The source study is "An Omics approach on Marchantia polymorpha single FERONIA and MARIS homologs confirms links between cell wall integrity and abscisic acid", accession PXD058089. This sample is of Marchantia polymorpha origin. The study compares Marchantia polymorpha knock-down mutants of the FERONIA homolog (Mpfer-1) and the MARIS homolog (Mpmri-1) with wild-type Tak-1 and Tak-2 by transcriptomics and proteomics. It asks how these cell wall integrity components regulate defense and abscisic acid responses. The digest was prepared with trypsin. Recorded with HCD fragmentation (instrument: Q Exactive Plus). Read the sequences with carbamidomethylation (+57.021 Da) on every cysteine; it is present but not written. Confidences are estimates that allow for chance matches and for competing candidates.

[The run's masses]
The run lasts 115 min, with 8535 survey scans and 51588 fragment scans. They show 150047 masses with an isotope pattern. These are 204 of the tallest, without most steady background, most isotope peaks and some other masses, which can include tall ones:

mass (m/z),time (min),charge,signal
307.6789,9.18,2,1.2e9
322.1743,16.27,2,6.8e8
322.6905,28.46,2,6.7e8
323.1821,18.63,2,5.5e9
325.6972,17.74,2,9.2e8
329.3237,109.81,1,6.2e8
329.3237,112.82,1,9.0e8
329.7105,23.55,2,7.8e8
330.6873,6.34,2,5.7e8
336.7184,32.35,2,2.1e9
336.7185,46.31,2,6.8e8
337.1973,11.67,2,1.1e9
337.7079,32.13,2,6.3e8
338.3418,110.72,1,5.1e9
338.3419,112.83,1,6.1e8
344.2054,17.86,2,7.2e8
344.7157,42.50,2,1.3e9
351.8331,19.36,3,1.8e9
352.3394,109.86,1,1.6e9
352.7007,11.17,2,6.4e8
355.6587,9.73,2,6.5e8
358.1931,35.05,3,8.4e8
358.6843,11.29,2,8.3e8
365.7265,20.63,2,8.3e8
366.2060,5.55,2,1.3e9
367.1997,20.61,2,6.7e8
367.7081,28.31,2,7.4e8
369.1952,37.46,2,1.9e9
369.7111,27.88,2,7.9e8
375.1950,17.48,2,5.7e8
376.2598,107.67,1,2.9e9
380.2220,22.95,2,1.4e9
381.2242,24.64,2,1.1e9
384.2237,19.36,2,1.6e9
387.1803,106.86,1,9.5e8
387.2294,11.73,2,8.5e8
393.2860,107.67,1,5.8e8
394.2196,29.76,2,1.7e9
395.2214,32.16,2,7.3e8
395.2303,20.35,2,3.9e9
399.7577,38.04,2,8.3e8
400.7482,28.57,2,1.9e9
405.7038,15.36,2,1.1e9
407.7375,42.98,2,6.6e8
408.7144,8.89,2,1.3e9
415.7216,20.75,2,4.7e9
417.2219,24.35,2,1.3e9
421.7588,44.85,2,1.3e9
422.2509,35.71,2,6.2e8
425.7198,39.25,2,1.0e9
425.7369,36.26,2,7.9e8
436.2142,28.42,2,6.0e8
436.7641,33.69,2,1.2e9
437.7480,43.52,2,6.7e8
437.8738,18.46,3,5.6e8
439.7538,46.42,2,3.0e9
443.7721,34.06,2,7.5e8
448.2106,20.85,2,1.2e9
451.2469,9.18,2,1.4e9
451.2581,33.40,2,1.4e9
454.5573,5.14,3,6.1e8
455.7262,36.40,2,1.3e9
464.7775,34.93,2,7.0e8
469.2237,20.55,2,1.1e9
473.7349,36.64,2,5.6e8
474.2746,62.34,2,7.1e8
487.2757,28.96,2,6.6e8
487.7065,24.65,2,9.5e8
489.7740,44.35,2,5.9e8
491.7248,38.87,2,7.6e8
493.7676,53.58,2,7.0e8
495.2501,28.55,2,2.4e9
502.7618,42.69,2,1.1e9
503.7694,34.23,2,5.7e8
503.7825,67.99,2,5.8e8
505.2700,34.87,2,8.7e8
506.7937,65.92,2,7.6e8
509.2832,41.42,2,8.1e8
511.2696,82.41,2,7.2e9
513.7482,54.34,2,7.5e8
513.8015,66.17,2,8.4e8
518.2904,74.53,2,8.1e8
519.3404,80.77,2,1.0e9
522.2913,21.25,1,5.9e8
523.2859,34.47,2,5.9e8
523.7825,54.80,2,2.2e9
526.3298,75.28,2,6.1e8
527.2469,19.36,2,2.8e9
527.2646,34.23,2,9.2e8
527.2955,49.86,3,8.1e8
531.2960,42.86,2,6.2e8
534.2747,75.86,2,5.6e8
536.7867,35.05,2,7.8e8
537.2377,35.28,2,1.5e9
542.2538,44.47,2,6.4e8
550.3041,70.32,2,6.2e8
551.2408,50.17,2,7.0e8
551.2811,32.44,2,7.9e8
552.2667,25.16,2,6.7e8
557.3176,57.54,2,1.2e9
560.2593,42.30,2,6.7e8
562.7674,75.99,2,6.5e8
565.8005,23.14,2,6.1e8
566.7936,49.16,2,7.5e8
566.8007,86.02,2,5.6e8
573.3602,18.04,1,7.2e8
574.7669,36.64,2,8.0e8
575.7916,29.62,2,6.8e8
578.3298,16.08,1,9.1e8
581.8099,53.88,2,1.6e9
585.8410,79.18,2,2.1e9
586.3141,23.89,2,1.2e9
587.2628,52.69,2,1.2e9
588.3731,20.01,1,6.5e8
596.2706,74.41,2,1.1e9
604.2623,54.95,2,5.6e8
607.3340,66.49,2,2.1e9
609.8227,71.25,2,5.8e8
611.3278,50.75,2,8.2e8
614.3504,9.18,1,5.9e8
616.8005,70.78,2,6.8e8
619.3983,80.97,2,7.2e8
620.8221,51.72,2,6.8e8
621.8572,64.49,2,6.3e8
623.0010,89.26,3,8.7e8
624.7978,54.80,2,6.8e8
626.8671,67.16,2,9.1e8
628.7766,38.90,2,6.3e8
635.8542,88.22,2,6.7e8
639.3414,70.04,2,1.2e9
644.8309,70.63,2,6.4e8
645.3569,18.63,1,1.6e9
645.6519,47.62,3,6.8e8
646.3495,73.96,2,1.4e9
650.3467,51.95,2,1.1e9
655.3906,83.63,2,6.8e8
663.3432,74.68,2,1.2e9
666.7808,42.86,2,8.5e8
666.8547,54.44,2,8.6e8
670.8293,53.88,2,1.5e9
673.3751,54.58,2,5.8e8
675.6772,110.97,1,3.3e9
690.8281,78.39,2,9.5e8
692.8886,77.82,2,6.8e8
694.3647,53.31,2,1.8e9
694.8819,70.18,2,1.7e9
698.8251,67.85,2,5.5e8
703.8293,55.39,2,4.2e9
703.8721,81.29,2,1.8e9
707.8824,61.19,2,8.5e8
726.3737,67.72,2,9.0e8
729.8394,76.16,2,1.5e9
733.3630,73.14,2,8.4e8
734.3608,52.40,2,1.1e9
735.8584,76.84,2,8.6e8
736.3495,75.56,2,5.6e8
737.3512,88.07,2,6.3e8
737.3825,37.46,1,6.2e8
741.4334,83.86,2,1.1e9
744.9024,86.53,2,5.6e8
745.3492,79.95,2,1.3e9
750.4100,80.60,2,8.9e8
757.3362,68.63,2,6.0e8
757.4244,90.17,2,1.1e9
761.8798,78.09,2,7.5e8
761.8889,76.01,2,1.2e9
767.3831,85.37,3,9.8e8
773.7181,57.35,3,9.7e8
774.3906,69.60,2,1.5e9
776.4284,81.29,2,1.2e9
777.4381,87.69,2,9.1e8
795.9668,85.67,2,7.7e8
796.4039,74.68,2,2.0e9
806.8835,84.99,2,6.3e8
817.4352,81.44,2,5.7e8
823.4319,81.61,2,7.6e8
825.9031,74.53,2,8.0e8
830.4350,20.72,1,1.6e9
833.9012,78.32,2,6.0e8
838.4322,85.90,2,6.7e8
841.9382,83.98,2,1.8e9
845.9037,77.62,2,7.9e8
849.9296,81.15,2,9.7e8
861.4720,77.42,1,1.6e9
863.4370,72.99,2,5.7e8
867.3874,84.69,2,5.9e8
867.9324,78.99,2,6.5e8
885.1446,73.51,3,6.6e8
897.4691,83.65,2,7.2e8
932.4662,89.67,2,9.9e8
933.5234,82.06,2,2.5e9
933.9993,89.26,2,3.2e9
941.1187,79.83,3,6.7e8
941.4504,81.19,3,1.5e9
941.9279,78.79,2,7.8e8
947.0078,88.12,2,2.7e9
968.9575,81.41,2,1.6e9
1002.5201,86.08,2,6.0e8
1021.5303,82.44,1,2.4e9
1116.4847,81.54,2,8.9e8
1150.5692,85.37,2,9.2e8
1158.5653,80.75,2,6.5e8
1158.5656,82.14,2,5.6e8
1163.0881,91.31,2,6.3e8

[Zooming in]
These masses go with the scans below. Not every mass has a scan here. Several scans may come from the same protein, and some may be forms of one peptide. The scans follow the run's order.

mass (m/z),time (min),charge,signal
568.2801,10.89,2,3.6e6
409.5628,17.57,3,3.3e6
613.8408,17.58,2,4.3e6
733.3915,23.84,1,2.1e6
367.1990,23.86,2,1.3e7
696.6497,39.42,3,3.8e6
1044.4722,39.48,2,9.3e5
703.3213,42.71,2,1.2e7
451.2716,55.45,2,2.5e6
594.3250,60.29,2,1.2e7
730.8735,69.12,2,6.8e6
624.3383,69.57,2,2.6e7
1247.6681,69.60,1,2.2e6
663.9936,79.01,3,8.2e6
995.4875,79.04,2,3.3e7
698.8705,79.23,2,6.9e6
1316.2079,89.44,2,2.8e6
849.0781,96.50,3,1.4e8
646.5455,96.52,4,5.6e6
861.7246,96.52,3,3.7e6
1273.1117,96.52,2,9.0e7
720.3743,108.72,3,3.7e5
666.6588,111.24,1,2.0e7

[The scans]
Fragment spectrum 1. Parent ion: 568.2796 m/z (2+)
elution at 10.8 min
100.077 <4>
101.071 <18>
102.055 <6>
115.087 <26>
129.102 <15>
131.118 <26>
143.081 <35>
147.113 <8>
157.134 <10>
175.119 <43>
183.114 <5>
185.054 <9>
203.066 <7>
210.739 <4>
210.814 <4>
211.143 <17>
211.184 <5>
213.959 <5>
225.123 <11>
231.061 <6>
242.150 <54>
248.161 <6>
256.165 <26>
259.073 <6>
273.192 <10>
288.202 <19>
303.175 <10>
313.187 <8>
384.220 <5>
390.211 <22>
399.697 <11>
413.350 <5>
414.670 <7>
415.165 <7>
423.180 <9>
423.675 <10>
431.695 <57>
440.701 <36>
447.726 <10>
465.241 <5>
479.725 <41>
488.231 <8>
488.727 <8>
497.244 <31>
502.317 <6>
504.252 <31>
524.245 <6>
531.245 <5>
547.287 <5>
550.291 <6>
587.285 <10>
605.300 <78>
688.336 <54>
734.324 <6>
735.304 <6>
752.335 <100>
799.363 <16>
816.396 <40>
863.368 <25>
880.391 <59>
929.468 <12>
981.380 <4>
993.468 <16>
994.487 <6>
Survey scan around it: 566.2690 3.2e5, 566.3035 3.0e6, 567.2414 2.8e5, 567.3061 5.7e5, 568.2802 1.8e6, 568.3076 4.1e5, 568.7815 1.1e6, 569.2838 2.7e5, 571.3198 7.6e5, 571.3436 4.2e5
Hits:
- AALQM[Oxidation]TNSQR | 0.99
Marked peaks: Q immonium = 101.071; a2 = 115.087; b2 = 143.081; y1 = 175.119; LQ internal = 242.150; b3 = 256.165; y2 = 303.175; ALQ internal = 313.187; b4 = 384.220; y3 = 390.211; y7-H2O²⁺ = 431.695; y7²⁺ = 440.701; y8-CH4SO²⁺ = 465.241; y8-NH3²⁺ = 488.727; y8²⁺ = 497.244; y4 = 504.252; y9-NH3²⁺ = 524.245; y5-H2O = 587.285; y5 = 605.300; y6-CH4SO = 688.336; y6-H2O = 734.324; y6-NH3 = 735.304; y6 = 752.335; y7-CH4SO = 816.396; y7-NH3 = 863.368; y7 = 880.391; y8 = 993.468

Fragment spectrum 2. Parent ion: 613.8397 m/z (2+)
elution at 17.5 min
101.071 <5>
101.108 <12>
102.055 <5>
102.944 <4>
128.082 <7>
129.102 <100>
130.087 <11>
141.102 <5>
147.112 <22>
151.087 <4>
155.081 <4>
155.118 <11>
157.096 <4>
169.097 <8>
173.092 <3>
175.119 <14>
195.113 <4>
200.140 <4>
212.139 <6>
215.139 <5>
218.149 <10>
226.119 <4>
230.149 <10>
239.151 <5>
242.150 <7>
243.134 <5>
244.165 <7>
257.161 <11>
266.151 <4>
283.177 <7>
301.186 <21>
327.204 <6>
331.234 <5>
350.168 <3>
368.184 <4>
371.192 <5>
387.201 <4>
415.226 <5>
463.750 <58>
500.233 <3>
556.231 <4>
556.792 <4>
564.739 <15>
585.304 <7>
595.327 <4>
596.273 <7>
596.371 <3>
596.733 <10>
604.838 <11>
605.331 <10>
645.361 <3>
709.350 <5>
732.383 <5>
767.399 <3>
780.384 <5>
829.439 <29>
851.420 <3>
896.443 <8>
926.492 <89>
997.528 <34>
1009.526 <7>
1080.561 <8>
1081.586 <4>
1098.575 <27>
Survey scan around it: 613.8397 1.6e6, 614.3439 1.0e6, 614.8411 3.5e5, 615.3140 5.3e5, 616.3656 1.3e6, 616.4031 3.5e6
Hits:
- KTAPPSNAELAK | 0.99
Marked peaks: a1 = 101.108; E immonium = 102.055; y1-H2O = 129.102; y1-NH3 = 130.087; AP-CO internal = 141.102; y1 = 147.112; TA-H2O internal = 155.081; AP internal = 169.097; TA internal = 173.092; PP internal = 195.113; y2-H2O = 200.140; b2-H2O = 212.139; EL-CO internal = 215.139; y2 = 218.149; b2 = 230.149; EL internal = 243.134; APP internal = 266.151; b3-H2O = 283.177; b3 = 301.186; y3 = 331.234; y8²⁺ = 415.226; y9²⁺ = 463.750; prec-H2O²⁺ = 604.838; prec-NH3²⁺ = 605.331; y6 = 645.361; y7 = 732.383; b8 = 767.399; y8 = 829.439; b9 = 896.443; y9 = 926.492; y10 = 997.528; b10 = 1009.526; b11 = 1080.561; y11 = 1098.575

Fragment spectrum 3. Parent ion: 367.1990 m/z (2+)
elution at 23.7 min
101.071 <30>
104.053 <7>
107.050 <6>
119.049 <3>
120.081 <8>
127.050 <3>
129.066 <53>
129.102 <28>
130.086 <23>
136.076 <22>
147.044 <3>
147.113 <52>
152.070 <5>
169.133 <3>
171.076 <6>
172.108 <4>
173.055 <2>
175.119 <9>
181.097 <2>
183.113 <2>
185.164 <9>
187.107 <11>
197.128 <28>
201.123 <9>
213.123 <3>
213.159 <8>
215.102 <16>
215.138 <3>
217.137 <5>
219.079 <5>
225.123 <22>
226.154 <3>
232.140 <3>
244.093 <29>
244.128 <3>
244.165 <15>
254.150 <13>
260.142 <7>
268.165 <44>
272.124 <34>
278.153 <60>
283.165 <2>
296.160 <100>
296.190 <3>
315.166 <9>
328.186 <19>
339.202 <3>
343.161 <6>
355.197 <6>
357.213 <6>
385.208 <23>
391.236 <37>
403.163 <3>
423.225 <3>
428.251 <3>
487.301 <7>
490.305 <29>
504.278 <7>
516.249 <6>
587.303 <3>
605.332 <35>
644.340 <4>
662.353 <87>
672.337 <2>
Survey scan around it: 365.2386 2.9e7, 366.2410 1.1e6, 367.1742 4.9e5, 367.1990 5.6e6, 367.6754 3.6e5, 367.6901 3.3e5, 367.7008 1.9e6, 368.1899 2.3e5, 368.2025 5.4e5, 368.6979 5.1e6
Hits:
- AGDVLMK | 0.99
Marked peaks: a2 = 101.071; M immonium = 104.053; b2 = 129.066; y1-H2O = 129.102; y1-NH3 = 130.086; y1 = 147.113; GD internal = 173.055; VL-CO internal = 185.164; DV-CO internal = 187.107; VL internal = 213.159; DV internal = 215.102; b3 = 244.093; y2-H2O = 260.142; GDV internal = 272.124; y2 = 278.153; a4 = 315.166; DVL internal = 328.186; b4 = 343.161; GDVL internal = 385.208; y3 = 391.236; y4 = 490.305; y5 = 605.332; y6-H2O = 644.340; y6 = 662.353

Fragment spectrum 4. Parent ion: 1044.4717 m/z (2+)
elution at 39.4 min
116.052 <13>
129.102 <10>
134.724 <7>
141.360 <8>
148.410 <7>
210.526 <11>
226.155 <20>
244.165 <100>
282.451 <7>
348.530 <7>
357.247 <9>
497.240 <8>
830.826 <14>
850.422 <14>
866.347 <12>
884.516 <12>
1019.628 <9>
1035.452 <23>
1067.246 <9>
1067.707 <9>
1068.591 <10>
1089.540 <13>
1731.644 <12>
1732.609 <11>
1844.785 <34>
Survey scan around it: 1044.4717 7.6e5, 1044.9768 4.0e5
Hits:
- LGSDESSADHSGTASEEALPK | 0.60
Marked peaks: y1-H2O = 129.102; y2-H2O = 226.155; y2 = 244.165; y3 = 357.247; b17²⁺ = 830.826; b18²⁺ = 866.347; prec-H2O²⁺ = 1035.452; y11 = 1089.540; b19 = 1844.785

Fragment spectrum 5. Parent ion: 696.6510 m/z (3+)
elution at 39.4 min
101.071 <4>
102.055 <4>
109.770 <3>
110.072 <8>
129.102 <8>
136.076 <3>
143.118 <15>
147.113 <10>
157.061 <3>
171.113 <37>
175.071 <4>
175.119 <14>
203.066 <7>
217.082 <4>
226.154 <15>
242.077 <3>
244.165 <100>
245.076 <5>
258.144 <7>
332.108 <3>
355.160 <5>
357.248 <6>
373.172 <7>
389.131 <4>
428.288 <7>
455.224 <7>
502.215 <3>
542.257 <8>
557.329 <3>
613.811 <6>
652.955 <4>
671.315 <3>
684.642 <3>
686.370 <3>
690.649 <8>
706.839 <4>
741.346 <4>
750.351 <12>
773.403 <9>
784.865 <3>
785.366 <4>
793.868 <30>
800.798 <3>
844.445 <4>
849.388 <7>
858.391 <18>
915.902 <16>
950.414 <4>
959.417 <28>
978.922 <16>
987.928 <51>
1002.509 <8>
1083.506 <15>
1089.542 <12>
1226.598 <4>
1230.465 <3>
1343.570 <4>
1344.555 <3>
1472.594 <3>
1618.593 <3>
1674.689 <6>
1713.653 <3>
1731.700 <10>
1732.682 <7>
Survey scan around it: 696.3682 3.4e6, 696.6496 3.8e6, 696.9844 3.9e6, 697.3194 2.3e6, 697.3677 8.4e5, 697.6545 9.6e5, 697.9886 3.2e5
Hits:
- LGSDESSADHSGTASEEALPK | 0.99
Marked peaks: E immonium = 102.055; H immonium = 110.072; y1-H2O = 129.102; a2 = 143.118; y1 = 147.113; SS-H2O internal = 157.061; b2 = 171.113; SS internal = 175.071; SD internal = 203.066; ES internal = 217.082; y2-H2O = 226.154; y2 = 244.165; DE internal = 245.076; b3 = 258.144; SDE internal = 332.108; b4-H2O = 355.160; y3 = 357.248; b4 = 373.172; GSDE internal = 389.131; y4 = 428.288; b5 = 502.215; y5 = 557.329; y13²⁺ = 671.315; y6 = 686.370; prec-H2O³⁺ = 690.649; y14²⁺ = 706.839; y15-H2O²⁺ = 741.346; y15²⁺ = 750.351; y7 = 773.403; y16-H2O²⁺ = 784.865; y16-H2O²⁺+i = 785.366; y16²⁺ = 793.868; y8 = 844.445; y17-H2O²⁺ = 849.388; y17²⁺ = 858.391; y18²⁺ = 915.902; y19-H2O²⁺ = 950.414; y19²⁺ = 959.417; y20-H2O²⁺ = 978.922; y20²⁺ = 987.928; y10 = 1002.509; y11 = 1089.542; y12 = 1226.598; b18 = 1731.700

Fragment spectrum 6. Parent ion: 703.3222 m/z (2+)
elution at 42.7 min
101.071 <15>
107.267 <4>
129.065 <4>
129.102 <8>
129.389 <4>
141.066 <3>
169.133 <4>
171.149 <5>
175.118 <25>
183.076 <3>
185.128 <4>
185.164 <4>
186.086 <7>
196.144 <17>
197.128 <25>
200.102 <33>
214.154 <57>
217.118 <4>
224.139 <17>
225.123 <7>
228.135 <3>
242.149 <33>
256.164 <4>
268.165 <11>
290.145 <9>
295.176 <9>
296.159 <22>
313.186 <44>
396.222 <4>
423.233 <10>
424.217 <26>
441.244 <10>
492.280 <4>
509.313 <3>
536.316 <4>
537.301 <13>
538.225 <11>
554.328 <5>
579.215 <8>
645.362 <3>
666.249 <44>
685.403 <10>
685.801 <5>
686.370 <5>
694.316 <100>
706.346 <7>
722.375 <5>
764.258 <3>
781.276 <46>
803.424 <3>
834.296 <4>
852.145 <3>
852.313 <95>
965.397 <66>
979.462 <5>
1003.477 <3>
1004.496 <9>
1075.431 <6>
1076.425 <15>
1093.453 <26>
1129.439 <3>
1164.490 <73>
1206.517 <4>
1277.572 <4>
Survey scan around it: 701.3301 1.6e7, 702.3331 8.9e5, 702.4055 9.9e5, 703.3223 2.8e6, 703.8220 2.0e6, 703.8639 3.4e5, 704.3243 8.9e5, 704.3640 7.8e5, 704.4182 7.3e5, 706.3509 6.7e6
Hits:
- QLAQLADSCEDR | 0.99
Marked peaks: a1 = 101.071; y1 = 175.118; LA internal = 185.128; AQ internal = 200.102; a2 = 214.154; b2-H2O = 224.139; b2-NH3 = 225.123; b2 = 242.149; y2 = 290.145; b3-H2O = 295.176; b3-NH3 = 296.159; b3 = 313.186; b4-H2O = 423.233; b4-NH3 = 424.217; b4 = 441.244; b5-H2O = 536.316; b5-NH3 = 537.301; y9-H2O²⁺ = 538.225; b5 = 554.328; y4 = 579.215; y5 = 666.249; prec-H2O²⁺ = 694.316; b7-H2O = 722.375; y6 = 781.276; y7-H2O = 834.296; y7 = 852.313; y8 = 965.397; y9-NH3 = 1076.425; y9 = 1093.453; y10 = 1164.490; y11 = 1277.572

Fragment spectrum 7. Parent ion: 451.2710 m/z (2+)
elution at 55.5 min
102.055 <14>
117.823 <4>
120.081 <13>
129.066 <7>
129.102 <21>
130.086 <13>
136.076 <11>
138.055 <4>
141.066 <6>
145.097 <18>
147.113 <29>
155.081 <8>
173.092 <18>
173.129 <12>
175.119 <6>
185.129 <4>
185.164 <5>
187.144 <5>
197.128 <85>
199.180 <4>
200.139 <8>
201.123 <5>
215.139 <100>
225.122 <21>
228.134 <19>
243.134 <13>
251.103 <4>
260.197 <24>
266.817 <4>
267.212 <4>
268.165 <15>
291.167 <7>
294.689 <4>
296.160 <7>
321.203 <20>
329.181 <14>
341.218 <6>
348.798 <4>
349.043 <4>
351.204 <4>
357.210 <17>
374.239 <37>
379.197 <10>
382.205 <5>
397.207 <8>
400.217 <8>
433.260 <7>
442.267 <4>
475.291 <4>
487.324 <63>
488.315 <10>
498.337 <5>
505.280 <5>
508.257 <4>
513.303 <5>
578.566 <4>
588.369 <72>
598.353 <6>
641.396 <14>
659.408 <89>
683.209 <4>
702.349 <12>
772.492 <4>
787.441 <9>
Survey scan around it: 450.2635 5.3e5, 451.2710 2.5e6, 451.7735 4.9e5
Hits:
- ELATLNLK | 0.99
Marked peaks: a1 = 102.055; y1-H2O = 129.102; y1-NH3 = 130.086; AT-CO internal = 145.097; y1 = 147.113; AT-H2O internal = 155.081; AT internal = 173.092; LA internal = 185.129; LN-CO internal = 200.139; a2 = 215.139; b2-H2O = 225.122; LN internal = 228.134; b2 = 243.134; y2 = 260.197; y5²⁺ = 294.689; b3-H2O = 296.160; y6-H2O²⁺ = 321.203; TLN internal = 329.181; LNL internal = 341.218; y3-NH3 = 357.210; y3 = 374.239; b4-H2O = 397.207; ATLN internal = 400.217; prec-H2O²⁺ = 442.267; y4 = 487.324; y5 = 588.369; y6-H2O = 641.396; y6 = 659.408; y7 = 772.492

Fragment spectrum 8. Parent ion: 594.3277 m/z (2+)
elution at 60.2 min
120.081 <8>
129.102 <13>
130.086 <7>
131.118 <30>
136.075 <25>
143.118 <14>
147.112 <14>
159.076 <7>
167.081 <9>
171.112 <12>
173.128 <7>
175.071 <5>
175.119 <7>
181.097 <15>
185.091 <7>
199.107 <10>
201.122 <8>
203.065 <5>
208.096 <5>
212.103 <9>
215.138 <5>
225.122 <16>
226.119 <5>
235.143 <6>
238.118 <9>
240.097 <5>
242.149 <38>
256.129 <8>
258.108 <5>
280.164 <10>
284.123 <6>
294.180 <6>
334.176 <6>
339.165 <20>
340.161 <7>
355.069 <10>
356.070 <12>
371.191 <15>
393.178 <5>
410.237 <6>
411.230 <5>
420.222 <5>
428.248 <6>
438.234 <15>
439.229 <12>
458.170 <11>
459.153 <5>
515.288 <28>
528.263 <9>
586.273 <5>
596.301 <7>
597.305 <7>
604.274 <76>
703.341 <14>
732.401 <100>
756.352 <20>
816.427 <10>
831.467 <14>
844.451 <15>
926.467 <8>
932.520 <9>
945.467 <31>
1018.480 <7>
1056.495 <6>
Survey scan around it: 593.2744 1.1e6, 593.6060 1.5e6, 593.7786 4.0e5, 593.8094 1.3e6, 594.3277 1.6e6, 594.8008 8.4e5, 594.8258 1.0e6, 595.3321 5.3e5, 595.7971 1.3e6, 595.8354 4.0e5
Hits:
- TGPTVPQNVFK | 0.99
Marked peaks: F immonium = 120.081; y1-H2O = 129.102; y1-NH3 = 130.086; y1 = 147.112; b2 = 159.076; b3-H2O = 238.118; b3 = 256.129; y2 = 294.180; b4-H2O = 339.165; PQN internal = 340.161; b5-H2O = 438.234; VPQN internal = 439.229; y9²⁺ = 515.288; y6 = 732.401; y7 = 831.467; y8 = 932.520

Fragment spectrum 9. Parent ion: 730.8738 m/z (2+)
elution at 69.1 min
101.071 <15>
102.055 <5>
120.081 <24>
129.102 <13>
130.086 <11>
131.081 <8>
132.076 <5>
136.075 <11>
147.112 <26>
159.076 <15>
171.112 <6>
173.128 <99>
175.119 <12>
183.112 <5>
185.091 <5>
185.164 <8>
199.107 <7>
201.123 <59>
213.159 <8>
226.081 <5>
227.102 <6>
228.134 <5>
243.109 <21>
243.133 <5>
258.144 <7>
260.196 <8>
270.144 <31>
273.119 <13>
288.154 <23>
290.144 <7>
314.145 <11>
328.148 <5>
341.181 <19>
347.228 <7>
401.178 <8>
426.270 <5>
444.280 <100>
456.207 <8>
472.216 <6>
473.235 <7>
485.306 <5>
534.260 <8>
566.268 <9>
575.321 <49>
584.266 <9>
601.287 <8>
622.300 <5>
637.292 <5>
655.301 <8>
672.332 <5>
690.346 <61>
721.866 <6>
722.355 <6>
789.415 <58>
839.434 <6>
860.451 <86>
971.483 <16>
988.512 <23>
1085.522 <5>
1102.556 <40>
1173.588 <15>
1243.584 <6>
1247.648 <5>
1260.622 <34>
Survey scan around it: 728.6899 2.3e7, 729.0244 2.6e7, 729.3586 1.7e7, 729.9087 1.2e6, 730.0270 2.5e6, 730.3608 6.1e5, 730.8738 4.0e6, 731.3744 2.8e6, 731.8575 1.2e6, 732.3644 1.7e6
Hits:
- SLSANQAVDMPSLK | 0.99
Marked peaks: Q immonium = 101.071; y1-H2O = 129.102; y1-NH3 = 130.086; SA-CO internal = 131.081; y1 = 147.112; SA internal = 159.076; AV internal = 171.112; a2 = 173.128; b2-H2O = 183.112; PS internal = 185.091; b2 = 201.123; NQ internal = 243.109; y2 = 260.196; b3-H2O = 270.144; SAN internal = 273.119; b3 = 288.154; ANQ internal = 314.145; b4-H2O = 341.181; y3 = 347.228; SANQ internal = 401.178; y4-H2O = 426.270; y4 = 444.280; b5-NH3 = 456.207; b5 = 473.235; y5 = 575.321; b6-NH3 = 584.266; b6 = 601.287; y12-NH3²⁺ = 622.300; b7-NH3 = 655.301; b7 = 672.332; y6 = 690.346; prec-H2O²⁺ = 721.866; prec-NH3²⁺ = 722.355; y7 = 789.415; y8 = 860.451; y9-NH3 = 971.483; y9 = 988.512; y10-NH3 = 1085.522; y10 = 1102.556; y11 = 1173.588; y12-NH3 = 1243.584; y12 = 1260.622

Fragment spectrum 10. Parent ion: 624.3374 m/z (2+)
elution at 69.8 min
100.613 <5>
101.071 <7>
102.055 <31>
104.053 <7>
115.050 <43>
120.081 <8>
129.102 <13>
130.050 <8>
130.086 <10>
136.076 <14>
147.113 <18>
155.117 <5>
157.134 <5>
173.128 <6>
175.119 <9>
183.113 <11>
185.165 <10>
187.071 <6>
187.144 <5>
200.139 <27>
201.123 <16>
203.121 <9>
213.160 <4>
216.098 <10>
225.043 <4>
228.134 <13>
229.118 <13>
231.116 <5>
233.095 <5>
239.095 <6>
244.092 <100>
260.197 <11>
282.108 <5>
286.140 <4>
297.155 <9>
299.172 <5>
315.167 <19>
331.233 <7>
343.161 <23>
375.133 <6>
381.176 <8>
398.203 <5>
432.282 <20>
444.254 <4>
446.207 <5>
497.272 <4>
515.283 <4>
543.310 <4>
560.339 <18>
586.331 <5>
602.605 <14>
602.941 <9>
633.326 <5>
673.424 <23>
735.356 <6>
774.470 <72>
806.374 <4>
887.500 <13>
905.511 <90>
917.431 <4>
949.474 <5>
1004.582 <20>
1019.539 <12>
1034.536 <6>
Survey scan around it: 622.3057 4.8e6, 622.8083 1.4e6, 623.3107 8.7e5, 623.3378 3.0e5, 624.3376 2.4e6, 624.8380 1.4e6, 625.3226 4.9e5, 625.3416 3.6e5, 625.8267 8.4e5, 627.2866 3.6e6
Hits:
- GGEVMTLQTALK | 0.99
Marked peaks: Q immonium = 101.071; E immonium = 102.055; M immonium = 104.053; b2 = 115.050; y1-H2O = 129.102; y1-NH3 = 130.086; y1 = 147.113; GE internal = 187.071; EV-CO internal = 201.123; VM-CO internal = 203.121; a3 = 216.098; EV internal = 229.118; VM internal = 231.116; MT internal = 233.095; b3 = 244.092; y2 = 260.197; GEV internal = 286.140; a4 = 315.167; y3 = 331.233; b4 = 343.161; y4 = 432.282; y8-H2O²⁺ = 444.254; y5-NH3 = 543.310; y5 = 560.339; y6 = 673.424; y7 = 774.470; y8-H2O = 887.500; y8 = 905.511; b9 = 917.431; y9 = 1004.582

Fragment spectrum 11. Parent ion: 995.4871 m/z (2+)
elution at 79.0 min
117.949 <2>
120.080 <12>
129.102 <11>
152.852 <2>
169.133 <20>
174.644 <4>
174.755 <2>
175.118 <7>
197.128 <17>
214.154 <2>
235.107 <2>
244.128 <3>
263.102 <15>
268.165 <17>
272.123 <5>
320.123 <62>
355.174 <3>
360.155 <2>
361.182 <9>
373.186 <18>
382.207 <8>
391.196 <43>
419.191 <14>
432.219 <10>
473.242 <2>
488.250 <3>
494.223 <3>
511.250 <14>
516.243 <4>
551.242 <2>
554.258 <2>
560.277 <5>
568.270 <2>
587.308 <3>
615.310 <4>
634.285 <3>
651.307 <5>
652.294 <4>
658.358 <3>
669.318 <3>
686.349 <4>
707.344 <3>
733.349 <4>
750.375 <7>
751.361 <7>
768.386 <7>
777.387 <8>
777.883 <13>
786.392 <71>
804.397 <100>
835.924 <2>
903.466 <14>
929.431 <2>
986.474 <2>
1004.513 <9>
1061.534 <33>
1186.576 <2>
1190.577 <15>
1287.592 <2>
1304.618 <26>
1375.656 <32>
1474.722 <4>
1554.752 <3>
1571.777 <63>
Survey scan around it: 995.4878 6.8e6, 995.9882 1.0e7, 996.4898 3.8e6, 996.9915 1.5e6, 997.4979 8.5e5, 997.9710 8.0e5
Hits:
- FDGVPVANEGTVPFQAGER | 0.99
Marked peaks: F immonium = 120.080; VP-CO internal = 169.133; y1 = 175.118; VP internal = 197.128; a2 = 235.107; b2 = 263.102; PVA internal = 268.165; DGV internal = 272.123; b3 = 320.123; y3 = 361.182; PFQ internal = 373.186; PVAN internal = 382.207; a4 = 391.196; b4 = 419.191; y4 = 432.219; a5 = 488.250; PVANE internal = 511.250; b5 = 516.243; y5 = 560.277; PVANEG internal = 568.270; b6 = 615.310; a7 = 658.358; b7 = 686.349; y6 = 707.344; y15-H2O²⁺ = 777.387; y15-NH3²⁺ = 777.883; y15²⁺ = 786.392; y7 = 804.397; y16²⁺ = 835.924; y8 = 903.466; b9 = 929.431; y9 = 1004.513; y10 = 1061.534; b12 = 1186.576; y11 = 1190.577; y12-NH3 = 1287.592; y12 = 1304.618; y13 = 1375.656; y14 = 1474.722; y15-NH3 = 1554.752; y15 = 1571.777

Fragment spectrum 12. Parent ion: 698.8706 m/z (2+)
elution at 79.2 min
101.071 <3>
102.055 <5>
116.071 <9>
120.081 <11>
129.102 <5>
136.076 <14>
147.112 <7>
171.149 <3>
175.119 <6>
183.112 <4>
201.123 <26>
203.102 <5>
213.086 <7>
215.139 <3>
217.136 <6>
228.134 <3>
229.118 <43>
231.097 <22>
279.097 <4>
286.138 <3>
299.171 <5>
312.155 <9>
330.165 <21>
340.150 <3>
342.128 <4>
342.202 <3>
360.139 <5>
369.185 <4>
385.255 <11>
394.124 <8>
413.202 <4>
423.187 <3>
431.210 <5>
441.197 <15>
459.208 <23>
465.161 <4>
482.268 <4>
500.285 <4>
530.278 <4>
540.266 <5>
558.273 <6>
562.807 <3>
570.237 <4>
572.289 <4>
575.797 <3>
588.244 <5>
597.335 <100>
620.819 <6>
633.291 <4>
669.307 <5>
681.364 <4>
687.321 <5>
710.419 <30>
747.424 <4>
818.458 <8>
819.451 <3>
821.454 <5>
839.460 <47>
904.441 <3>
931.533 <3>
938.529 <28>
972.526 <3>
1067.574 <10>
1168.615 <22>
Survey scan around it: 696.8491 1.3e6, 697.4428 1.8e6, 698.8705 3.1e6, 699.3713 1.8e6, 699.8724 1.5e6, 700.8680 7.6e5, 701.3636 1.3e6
Hits:
- VETEVEIPDRLP | 0.99
Marked peaks: E immonium = 102.055; y1 = 116.071; a2 = 201.123; ET-CO internal = 203.102; PD internal = 213.086; b2 = 229.118; ET internal = 231.097; b3-H2O = 312.155; b3 = 330.165; ETE-H2O internal = 342.128; VEI internal = 342.202; ETE internal = 360.139; PDR internal = 369.185; y3 = 385.255; a4 = 431.210; b4-H2O = 441.197; b4 = 459.208; y4-H2O = 482.268; y4 = 500.285; a5 = 530.278; b5-H2O = 540.266; b5 = 558.273; y5 = 597.335; b6-H2O = 669.307; b6 = 687.321; y6 = 710.419; y7-H2O = 821.454; y7 = 839.460; y8 = 938.529; y9 = 1067.574; y10 = 1168.615

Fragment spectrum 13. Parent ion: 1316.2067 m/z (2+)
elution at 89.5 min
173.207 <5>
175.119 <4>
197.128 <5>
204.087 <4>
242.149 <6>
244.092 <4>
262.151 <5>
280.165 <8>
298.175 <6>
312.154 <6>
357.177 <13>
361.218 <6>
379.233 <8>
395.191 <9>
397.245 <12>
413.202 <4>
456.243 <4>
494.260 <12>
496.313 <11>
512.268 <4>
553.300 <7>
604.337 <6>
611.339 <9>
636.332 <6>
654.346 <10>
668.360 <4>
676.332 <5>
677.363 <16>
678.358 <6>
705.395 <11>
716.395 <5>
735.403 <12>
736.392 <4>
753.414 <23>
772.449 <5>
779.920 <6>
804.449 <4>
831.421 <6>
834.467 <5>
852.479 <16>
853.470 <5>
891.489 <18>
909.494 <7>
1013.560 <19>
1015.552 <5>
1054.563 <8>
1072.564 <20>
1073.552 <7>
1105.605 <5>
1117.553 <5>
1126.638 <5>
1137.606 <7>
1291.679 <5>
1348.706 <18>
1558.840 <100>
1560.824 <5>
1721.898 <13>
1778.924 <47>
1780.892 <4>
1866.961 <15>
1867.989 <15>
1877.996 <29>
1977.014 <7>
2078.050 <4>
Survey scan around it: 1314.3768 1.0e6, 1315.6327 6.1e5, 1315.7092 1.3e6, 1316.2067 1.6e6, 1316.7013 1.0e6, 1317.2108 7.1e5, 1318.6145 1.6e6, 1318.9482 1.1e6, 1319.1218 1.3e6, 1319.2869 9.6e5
Hits:
- LQDPVTVVGYPIGGETISVTSGVVSR selected as M+1 | 0.99
Marked peaks: y1 = 175.119; PV internal = 197.128; b2 = 242.149; QD internal = 244.092; y2 = 262.151; PVT-H2O internal = 280.165; PVT internal = 298.175; DPV internal = 312.154; b3 = 357.177; y3 = 361.218; PVTV internal = 397.245; DPVT internal = 413.202; PVTVV internal = 496.313; b5 = 553.300; y6 = 604.337; b6-H2O = 636.332; b6 = 654.346; y7 = 705.395; b7-H2O = 735.403; b7-NH3 = 736.392; b7 = 753.414; y16²⁺ = 779.920; y8 = 804.449; b8-H2O = 834.467; b8 = 852.479; y9 = 891.489; b9 = 909.494; b10-H2O = 1054.563; b10 = 1072.564; y11 = 1105.605; y23²⁺ = 1137.606; y13 = 1291.679; y14 = 1348.706; y16 = 1558.840; y17 = 1721.898; y18 = 1778.924; y19 = 1877.996

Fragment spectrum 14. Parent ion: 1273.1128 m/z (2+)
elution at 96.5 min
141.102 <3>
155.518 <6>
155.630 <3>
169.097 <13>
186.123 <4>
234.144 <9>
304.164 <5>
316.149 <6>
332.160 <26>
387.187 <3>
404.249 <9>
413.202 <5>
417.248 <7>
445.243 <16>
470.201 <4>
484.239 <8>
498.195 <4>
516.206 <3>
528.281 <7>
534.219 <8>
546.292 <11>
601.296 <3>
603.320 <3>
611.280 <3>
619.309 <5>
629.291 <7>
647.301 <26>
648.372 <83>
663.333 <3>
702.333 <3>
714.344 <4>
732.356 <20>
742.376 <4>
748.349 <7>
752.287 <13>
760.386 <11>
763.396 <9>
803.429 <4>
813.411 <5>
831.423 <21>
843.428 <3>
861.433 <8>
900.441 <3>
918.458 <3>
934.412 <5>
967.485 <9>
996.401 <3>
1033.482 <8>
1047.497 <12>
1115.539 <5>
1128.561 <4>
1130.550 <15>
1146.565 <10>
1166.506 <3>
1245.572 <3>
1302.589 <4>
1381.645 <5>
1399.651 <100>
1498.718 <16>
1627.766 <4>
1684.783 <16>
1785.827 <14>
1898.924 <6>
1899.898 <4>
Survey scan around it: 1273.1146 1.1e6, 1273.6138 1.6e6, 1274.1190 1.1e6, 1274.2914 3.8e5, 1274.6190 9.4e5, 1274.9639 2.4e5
Hits:
- SDIPAYLTGEVPGDYGFDPFGLSK | 0.99
Marked peaks: PA-CO internal = 141.102; PA internal = 169.097; y2 = 234.144; b3 = 316.149; PAY internal = 332.160; TGEV internal = 387.187; y4 = 404.249; b4 = 413.202; IPAY internal = 445.243; b5 = 484.239; PAYLT internal = 546.292; a6 = 619.309; b6-H2O = 629.291; b6 = 647.301; y6 = 648.372; b7-H2O = 742.376; b7 = 760.386; y7 = 763.396; b8-H2O = 843.428; b8 = 861.433; b9-H2O = 900.441; b9 = 918.458; y9 = 967.485; b10 = 1047.497; y21²⁺ = 1115.539; b11-H2O = 1128.561; y10 = 1130.550; b11 = 1146.565; y11 = 1245.572; y12 = 1302.589; y13-H2O = 1381.645; y13 = 1399.651; y14 = 1498.718; y15 = 1627.766; y16 = 1684.783; y17 = 1785.827; y18 = 1898.924

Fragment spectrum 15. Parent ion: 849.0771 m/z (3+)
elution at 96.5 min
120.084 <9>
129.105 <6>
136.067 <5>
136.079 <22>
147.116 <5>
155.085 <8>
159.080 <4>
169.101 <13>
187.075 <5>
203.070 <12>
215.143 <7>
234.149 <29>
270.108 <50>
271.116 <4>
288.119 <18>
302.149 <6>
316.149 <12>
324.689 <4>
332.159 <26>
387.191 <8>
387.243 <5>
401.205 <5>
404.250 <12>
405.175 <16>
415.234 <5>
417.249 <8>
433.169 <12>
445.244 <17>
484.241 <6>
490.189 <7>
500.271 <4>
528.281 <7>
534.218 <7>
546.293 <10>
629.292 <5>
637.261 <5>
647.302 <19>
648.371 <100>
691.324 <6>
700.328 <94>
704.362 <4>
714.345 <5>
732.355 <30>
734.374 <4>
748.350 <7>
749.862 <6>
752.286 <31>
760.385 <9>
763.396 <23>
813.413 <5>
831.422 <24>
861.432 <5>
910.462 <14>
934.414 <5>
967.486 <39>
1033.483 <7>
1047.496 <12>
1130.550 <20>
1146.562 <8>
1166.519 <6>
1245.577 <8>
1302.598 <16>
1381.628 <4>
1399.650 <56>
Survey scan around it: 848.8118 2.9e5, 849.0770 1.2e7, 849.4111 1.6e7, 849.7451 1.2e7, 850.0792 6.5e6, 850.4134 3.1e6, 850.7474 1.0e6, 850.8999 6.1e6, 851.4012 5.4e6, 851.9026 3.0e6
The same neutral mass as scan 14, in a different charge state and at about the same time. The peaks in common include that scan's y4, y6, y7, y9, y10, y11, y12 and y13.
Hits:
- SDIPAYLTGEVPGDYGFDPFGLSK | 0.99
Marked peaks: PGD internal = 270.108; TGE internal = 288.119; PFG internal = 302.149; b3 = 316.149; y6²⁺ = 324.689; PAY internal = 332.159; LTGE internal = 401.205; y4 = 404.250; PFGL internal = 415.234; PGDY internal = 433.169; IPAY internal = 445.244; b5 = 484.241; PGDYG internal = 490.189; PAYLT internal = 546.293; b6-H2O = 629.292; PGDYGF internal = 637.261; b6 = 647.302; y6 = 648.371; y13-H2O²⁺ = 691.324; y13²⁺ = 700.328; y14²⁺ = 749.862; b7 = 760.385; y7 = 763.396; b8 = 861.432; y8 = 910.462; y9 = 967.486; b10 = 1047.496; y10 = 1130.550; b11 = 1146.562; y11 = 1245.577; y12 = 1302.598; y13-H2O = 1381.628; y13 = 1399.650

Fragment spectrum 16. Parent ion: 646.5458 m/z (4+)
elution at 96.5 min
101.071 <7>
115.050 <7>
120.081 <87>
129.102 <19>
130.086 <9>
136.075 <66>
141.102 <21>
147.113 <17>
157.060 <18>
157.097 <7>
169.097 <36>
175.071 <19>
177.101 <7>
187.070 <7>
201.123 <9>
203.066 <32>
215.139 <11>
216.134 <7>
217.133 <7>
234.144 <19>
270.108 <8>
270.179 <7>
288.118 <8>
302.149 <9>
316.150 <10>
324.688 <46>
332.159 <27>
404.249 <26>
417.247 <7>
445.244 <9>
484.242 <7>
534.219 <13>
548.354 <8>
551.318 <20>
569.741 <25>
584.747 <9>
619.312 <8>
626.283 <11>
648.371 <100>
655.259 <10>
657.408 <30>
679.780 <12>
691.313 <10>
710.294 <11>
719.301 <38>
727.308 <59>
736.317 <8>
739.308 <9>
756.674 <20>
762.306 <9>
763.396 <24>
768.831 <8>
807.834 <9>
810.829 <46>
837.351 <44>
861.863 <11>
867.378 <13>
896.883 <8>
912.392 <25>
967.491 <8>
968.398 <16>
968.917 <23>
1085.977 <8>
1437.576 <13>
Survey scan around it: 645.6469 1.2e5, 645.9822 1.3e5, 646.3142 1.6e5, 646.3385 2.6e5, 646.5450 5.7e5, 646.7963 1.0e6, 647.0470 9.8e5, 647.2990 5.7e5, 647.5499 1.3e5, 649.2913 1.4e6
Compared with scan 14, the neutral mass is about 37.94 Da heavier. The peaks in common include scan 14's b3, b5, y2, y4, y6, y7 and y9.
Hits:
- SDIPAYLTGEVPGDYGFDPFGLSK + a calcium ion in place of two protons (+37.947 Da) (site open) | 0.90
Marked peaks: F immonium = 120.081; y1-H2O = 129.102; y1-NH3 = 130.086; Y immonium = 136.075; PA-CO internal = 141.102; y1 = 147.113; PA internal = 169.097; a2 = 175.071; GE internal = 187.070; LS internal = 201.123; b2 = 203.066; LT internal = 215.139; y2-H2O = 216.134; y2 = 234.144; TGE-H2O internal = 270.108; TGE internal = 288.118; PFG internal = 302.149; b3 = 316.150; y6²⁺ = 324.688; PAY internal = 332.159; y4 = 404.249; IPAY internal = 445.244; b5 = 484.242; y5 = 551.318; y6 = 648.371; y13-H2O²⁺ = 710.294; y13²⁺ = 719.301; y7 = 763.396; y14²⁺ = 768.831; y16²⁺ = 861.863; y17²⁺ = 912.392; y9 = 967.491; y20²⁺ = 1085.977

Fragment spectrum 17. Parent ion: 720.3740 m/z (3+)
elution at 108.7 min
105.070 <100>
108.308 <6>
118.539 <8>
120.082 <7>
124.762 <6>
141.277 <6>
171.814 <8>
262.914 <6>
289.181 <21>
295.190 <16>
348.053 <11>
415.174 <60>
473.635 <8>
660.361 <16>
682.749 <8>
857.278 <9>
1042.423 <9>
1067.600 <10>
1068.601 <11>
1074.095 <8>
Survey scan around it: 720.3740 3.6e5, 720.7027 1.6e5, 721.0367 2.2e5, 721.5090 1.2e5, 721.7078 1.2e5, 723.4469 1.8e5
Hits: not identified

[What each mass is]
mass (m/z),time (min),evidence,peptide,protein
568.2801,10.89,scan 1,AALQM[Oxidation]TNSQR,PDZ domain-containing protein (A0AAF6B3V1)
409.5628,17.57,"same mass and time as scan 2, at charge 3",KTAPPSNAELAK,"Chlorophyll a-b binding protein, chloroplastic (A0A176WA68)"
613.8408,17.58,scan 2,KTAPPSNAELAK,"Chlorophyll a-b binding protein, chloroplastic (A0A176WA68)"
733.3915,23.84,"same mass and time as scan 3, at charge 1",AGDVLMK,PDZ domain-containing protein (A0AAF6B3V1)
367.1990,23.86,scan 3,AGDVLMK,PDZ domain-containing protein (A0AAF6B3V1)
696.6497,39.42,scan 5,LGSDESSADHSGTASEEALPK,Ubiquinol oxidase (A0AAF6BYE9)
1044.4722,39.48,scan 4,LGSDESSADHSGTASEEALPK (uncertain),"Ubiquinol oxidase (A0AAF6BYE9), if the peptide is right"
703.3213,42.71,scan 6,QLAQLADSCEDR,PDZ domain-containing protein (A0AAF6B3V1)
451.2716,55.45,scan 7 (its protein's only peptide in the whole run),ELATLNLK,VWFA domain-containing protein (A0AAF6C0E7) (rests on one peptide)
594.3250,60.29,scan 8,TGPTVPQNVFK,Ubiquinol oxidase (A0AAF6BYE9)
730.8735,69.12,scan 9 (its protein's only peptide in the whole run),SLSANQAVDMPSLK,DUF1990 domain-containing protein (A0A176WHT7) (rests on one peptide)
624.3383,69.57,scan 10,GGEVMTLQTALK,PDZ domain-containing protein (A0AAF6B3V1)
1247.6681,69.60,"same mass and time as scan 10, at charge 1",GGEVMTLQTALK,PDZ domain-containing protein (A0AAF6B3V1)
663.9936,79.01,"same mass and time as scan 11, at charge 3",FDGVPVANEGTVPFQAGER,PDZ domain-containing protein (A0AAF6B3V1)
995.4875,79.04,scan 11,FDGVPVANEGTVPFQAGER,PDZ domain-containing protein (A0AAF6B3V1)
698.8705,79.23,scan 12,VETEVEIPDRLP,Ubiquinol oxidase (A0AAF6BYE9)
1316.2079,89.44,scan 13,LQDPVTVVGYPIGGETISVTSGVVSR selected as M+1,PDZ domain-containing protein (A0AAF6B3V1)
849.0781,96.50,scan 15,SDIPAYLTGEVPGDYGFDPFGLSK,"Chlorophyll a-b binding protein, chloroplastic (A0A176WA68)"
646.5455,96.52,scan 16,SDIPAYLTGEVPGDYGFDPFGLSK with a calcium ion in place of two protons (+37.947 Da) (unlocalised),"Chlorophyll a-b binding protein, chloroplastic (A0A176WA68)"
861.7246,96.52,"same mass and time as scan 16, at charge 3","SDIPAYLTGEVPGDYGFDPFGLSK plus a calcium ion in place of two protons (+37.947 Da), site not determined","Chlorophyll a-b binding protein, chloroplastic (A0A176WA68)"
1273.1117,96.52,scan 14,SDIPAYLTGEVPGDYGFDPFGLSK,"Chlorophyll a-b binding protein, chloroplastic (A0A176WA68)"
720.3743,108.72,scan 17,unknown,-
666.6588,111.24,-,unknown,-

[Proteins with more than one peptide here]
- Scans 1, 3, 6, 10, 11 and 13: 6 peptides of PDZ domain-containing protein (Mp_3g23130, A0AAF6B3V1). These scans cover residues 273-298, 394-403, 422-447, 470-481 and 582-593 of its 638 residues.
- Scans 2, 14, 15 and 16: 2 peptides of Chlorophyll a-b binding protein, chloroplastic (AXG93_3036s1330, A0A176WA68). These scans cover residues 57-68 and 86-109 of its 290 residues.
- Scans 5, 8 and 12: 3 peptides of Ubiquinol oxidase (Mp_7g11430, A0AAF6BYE9). These scans cover residues 113-133, 148-158 and 486-497 of its 497 residues. Scan 4 may belong here too.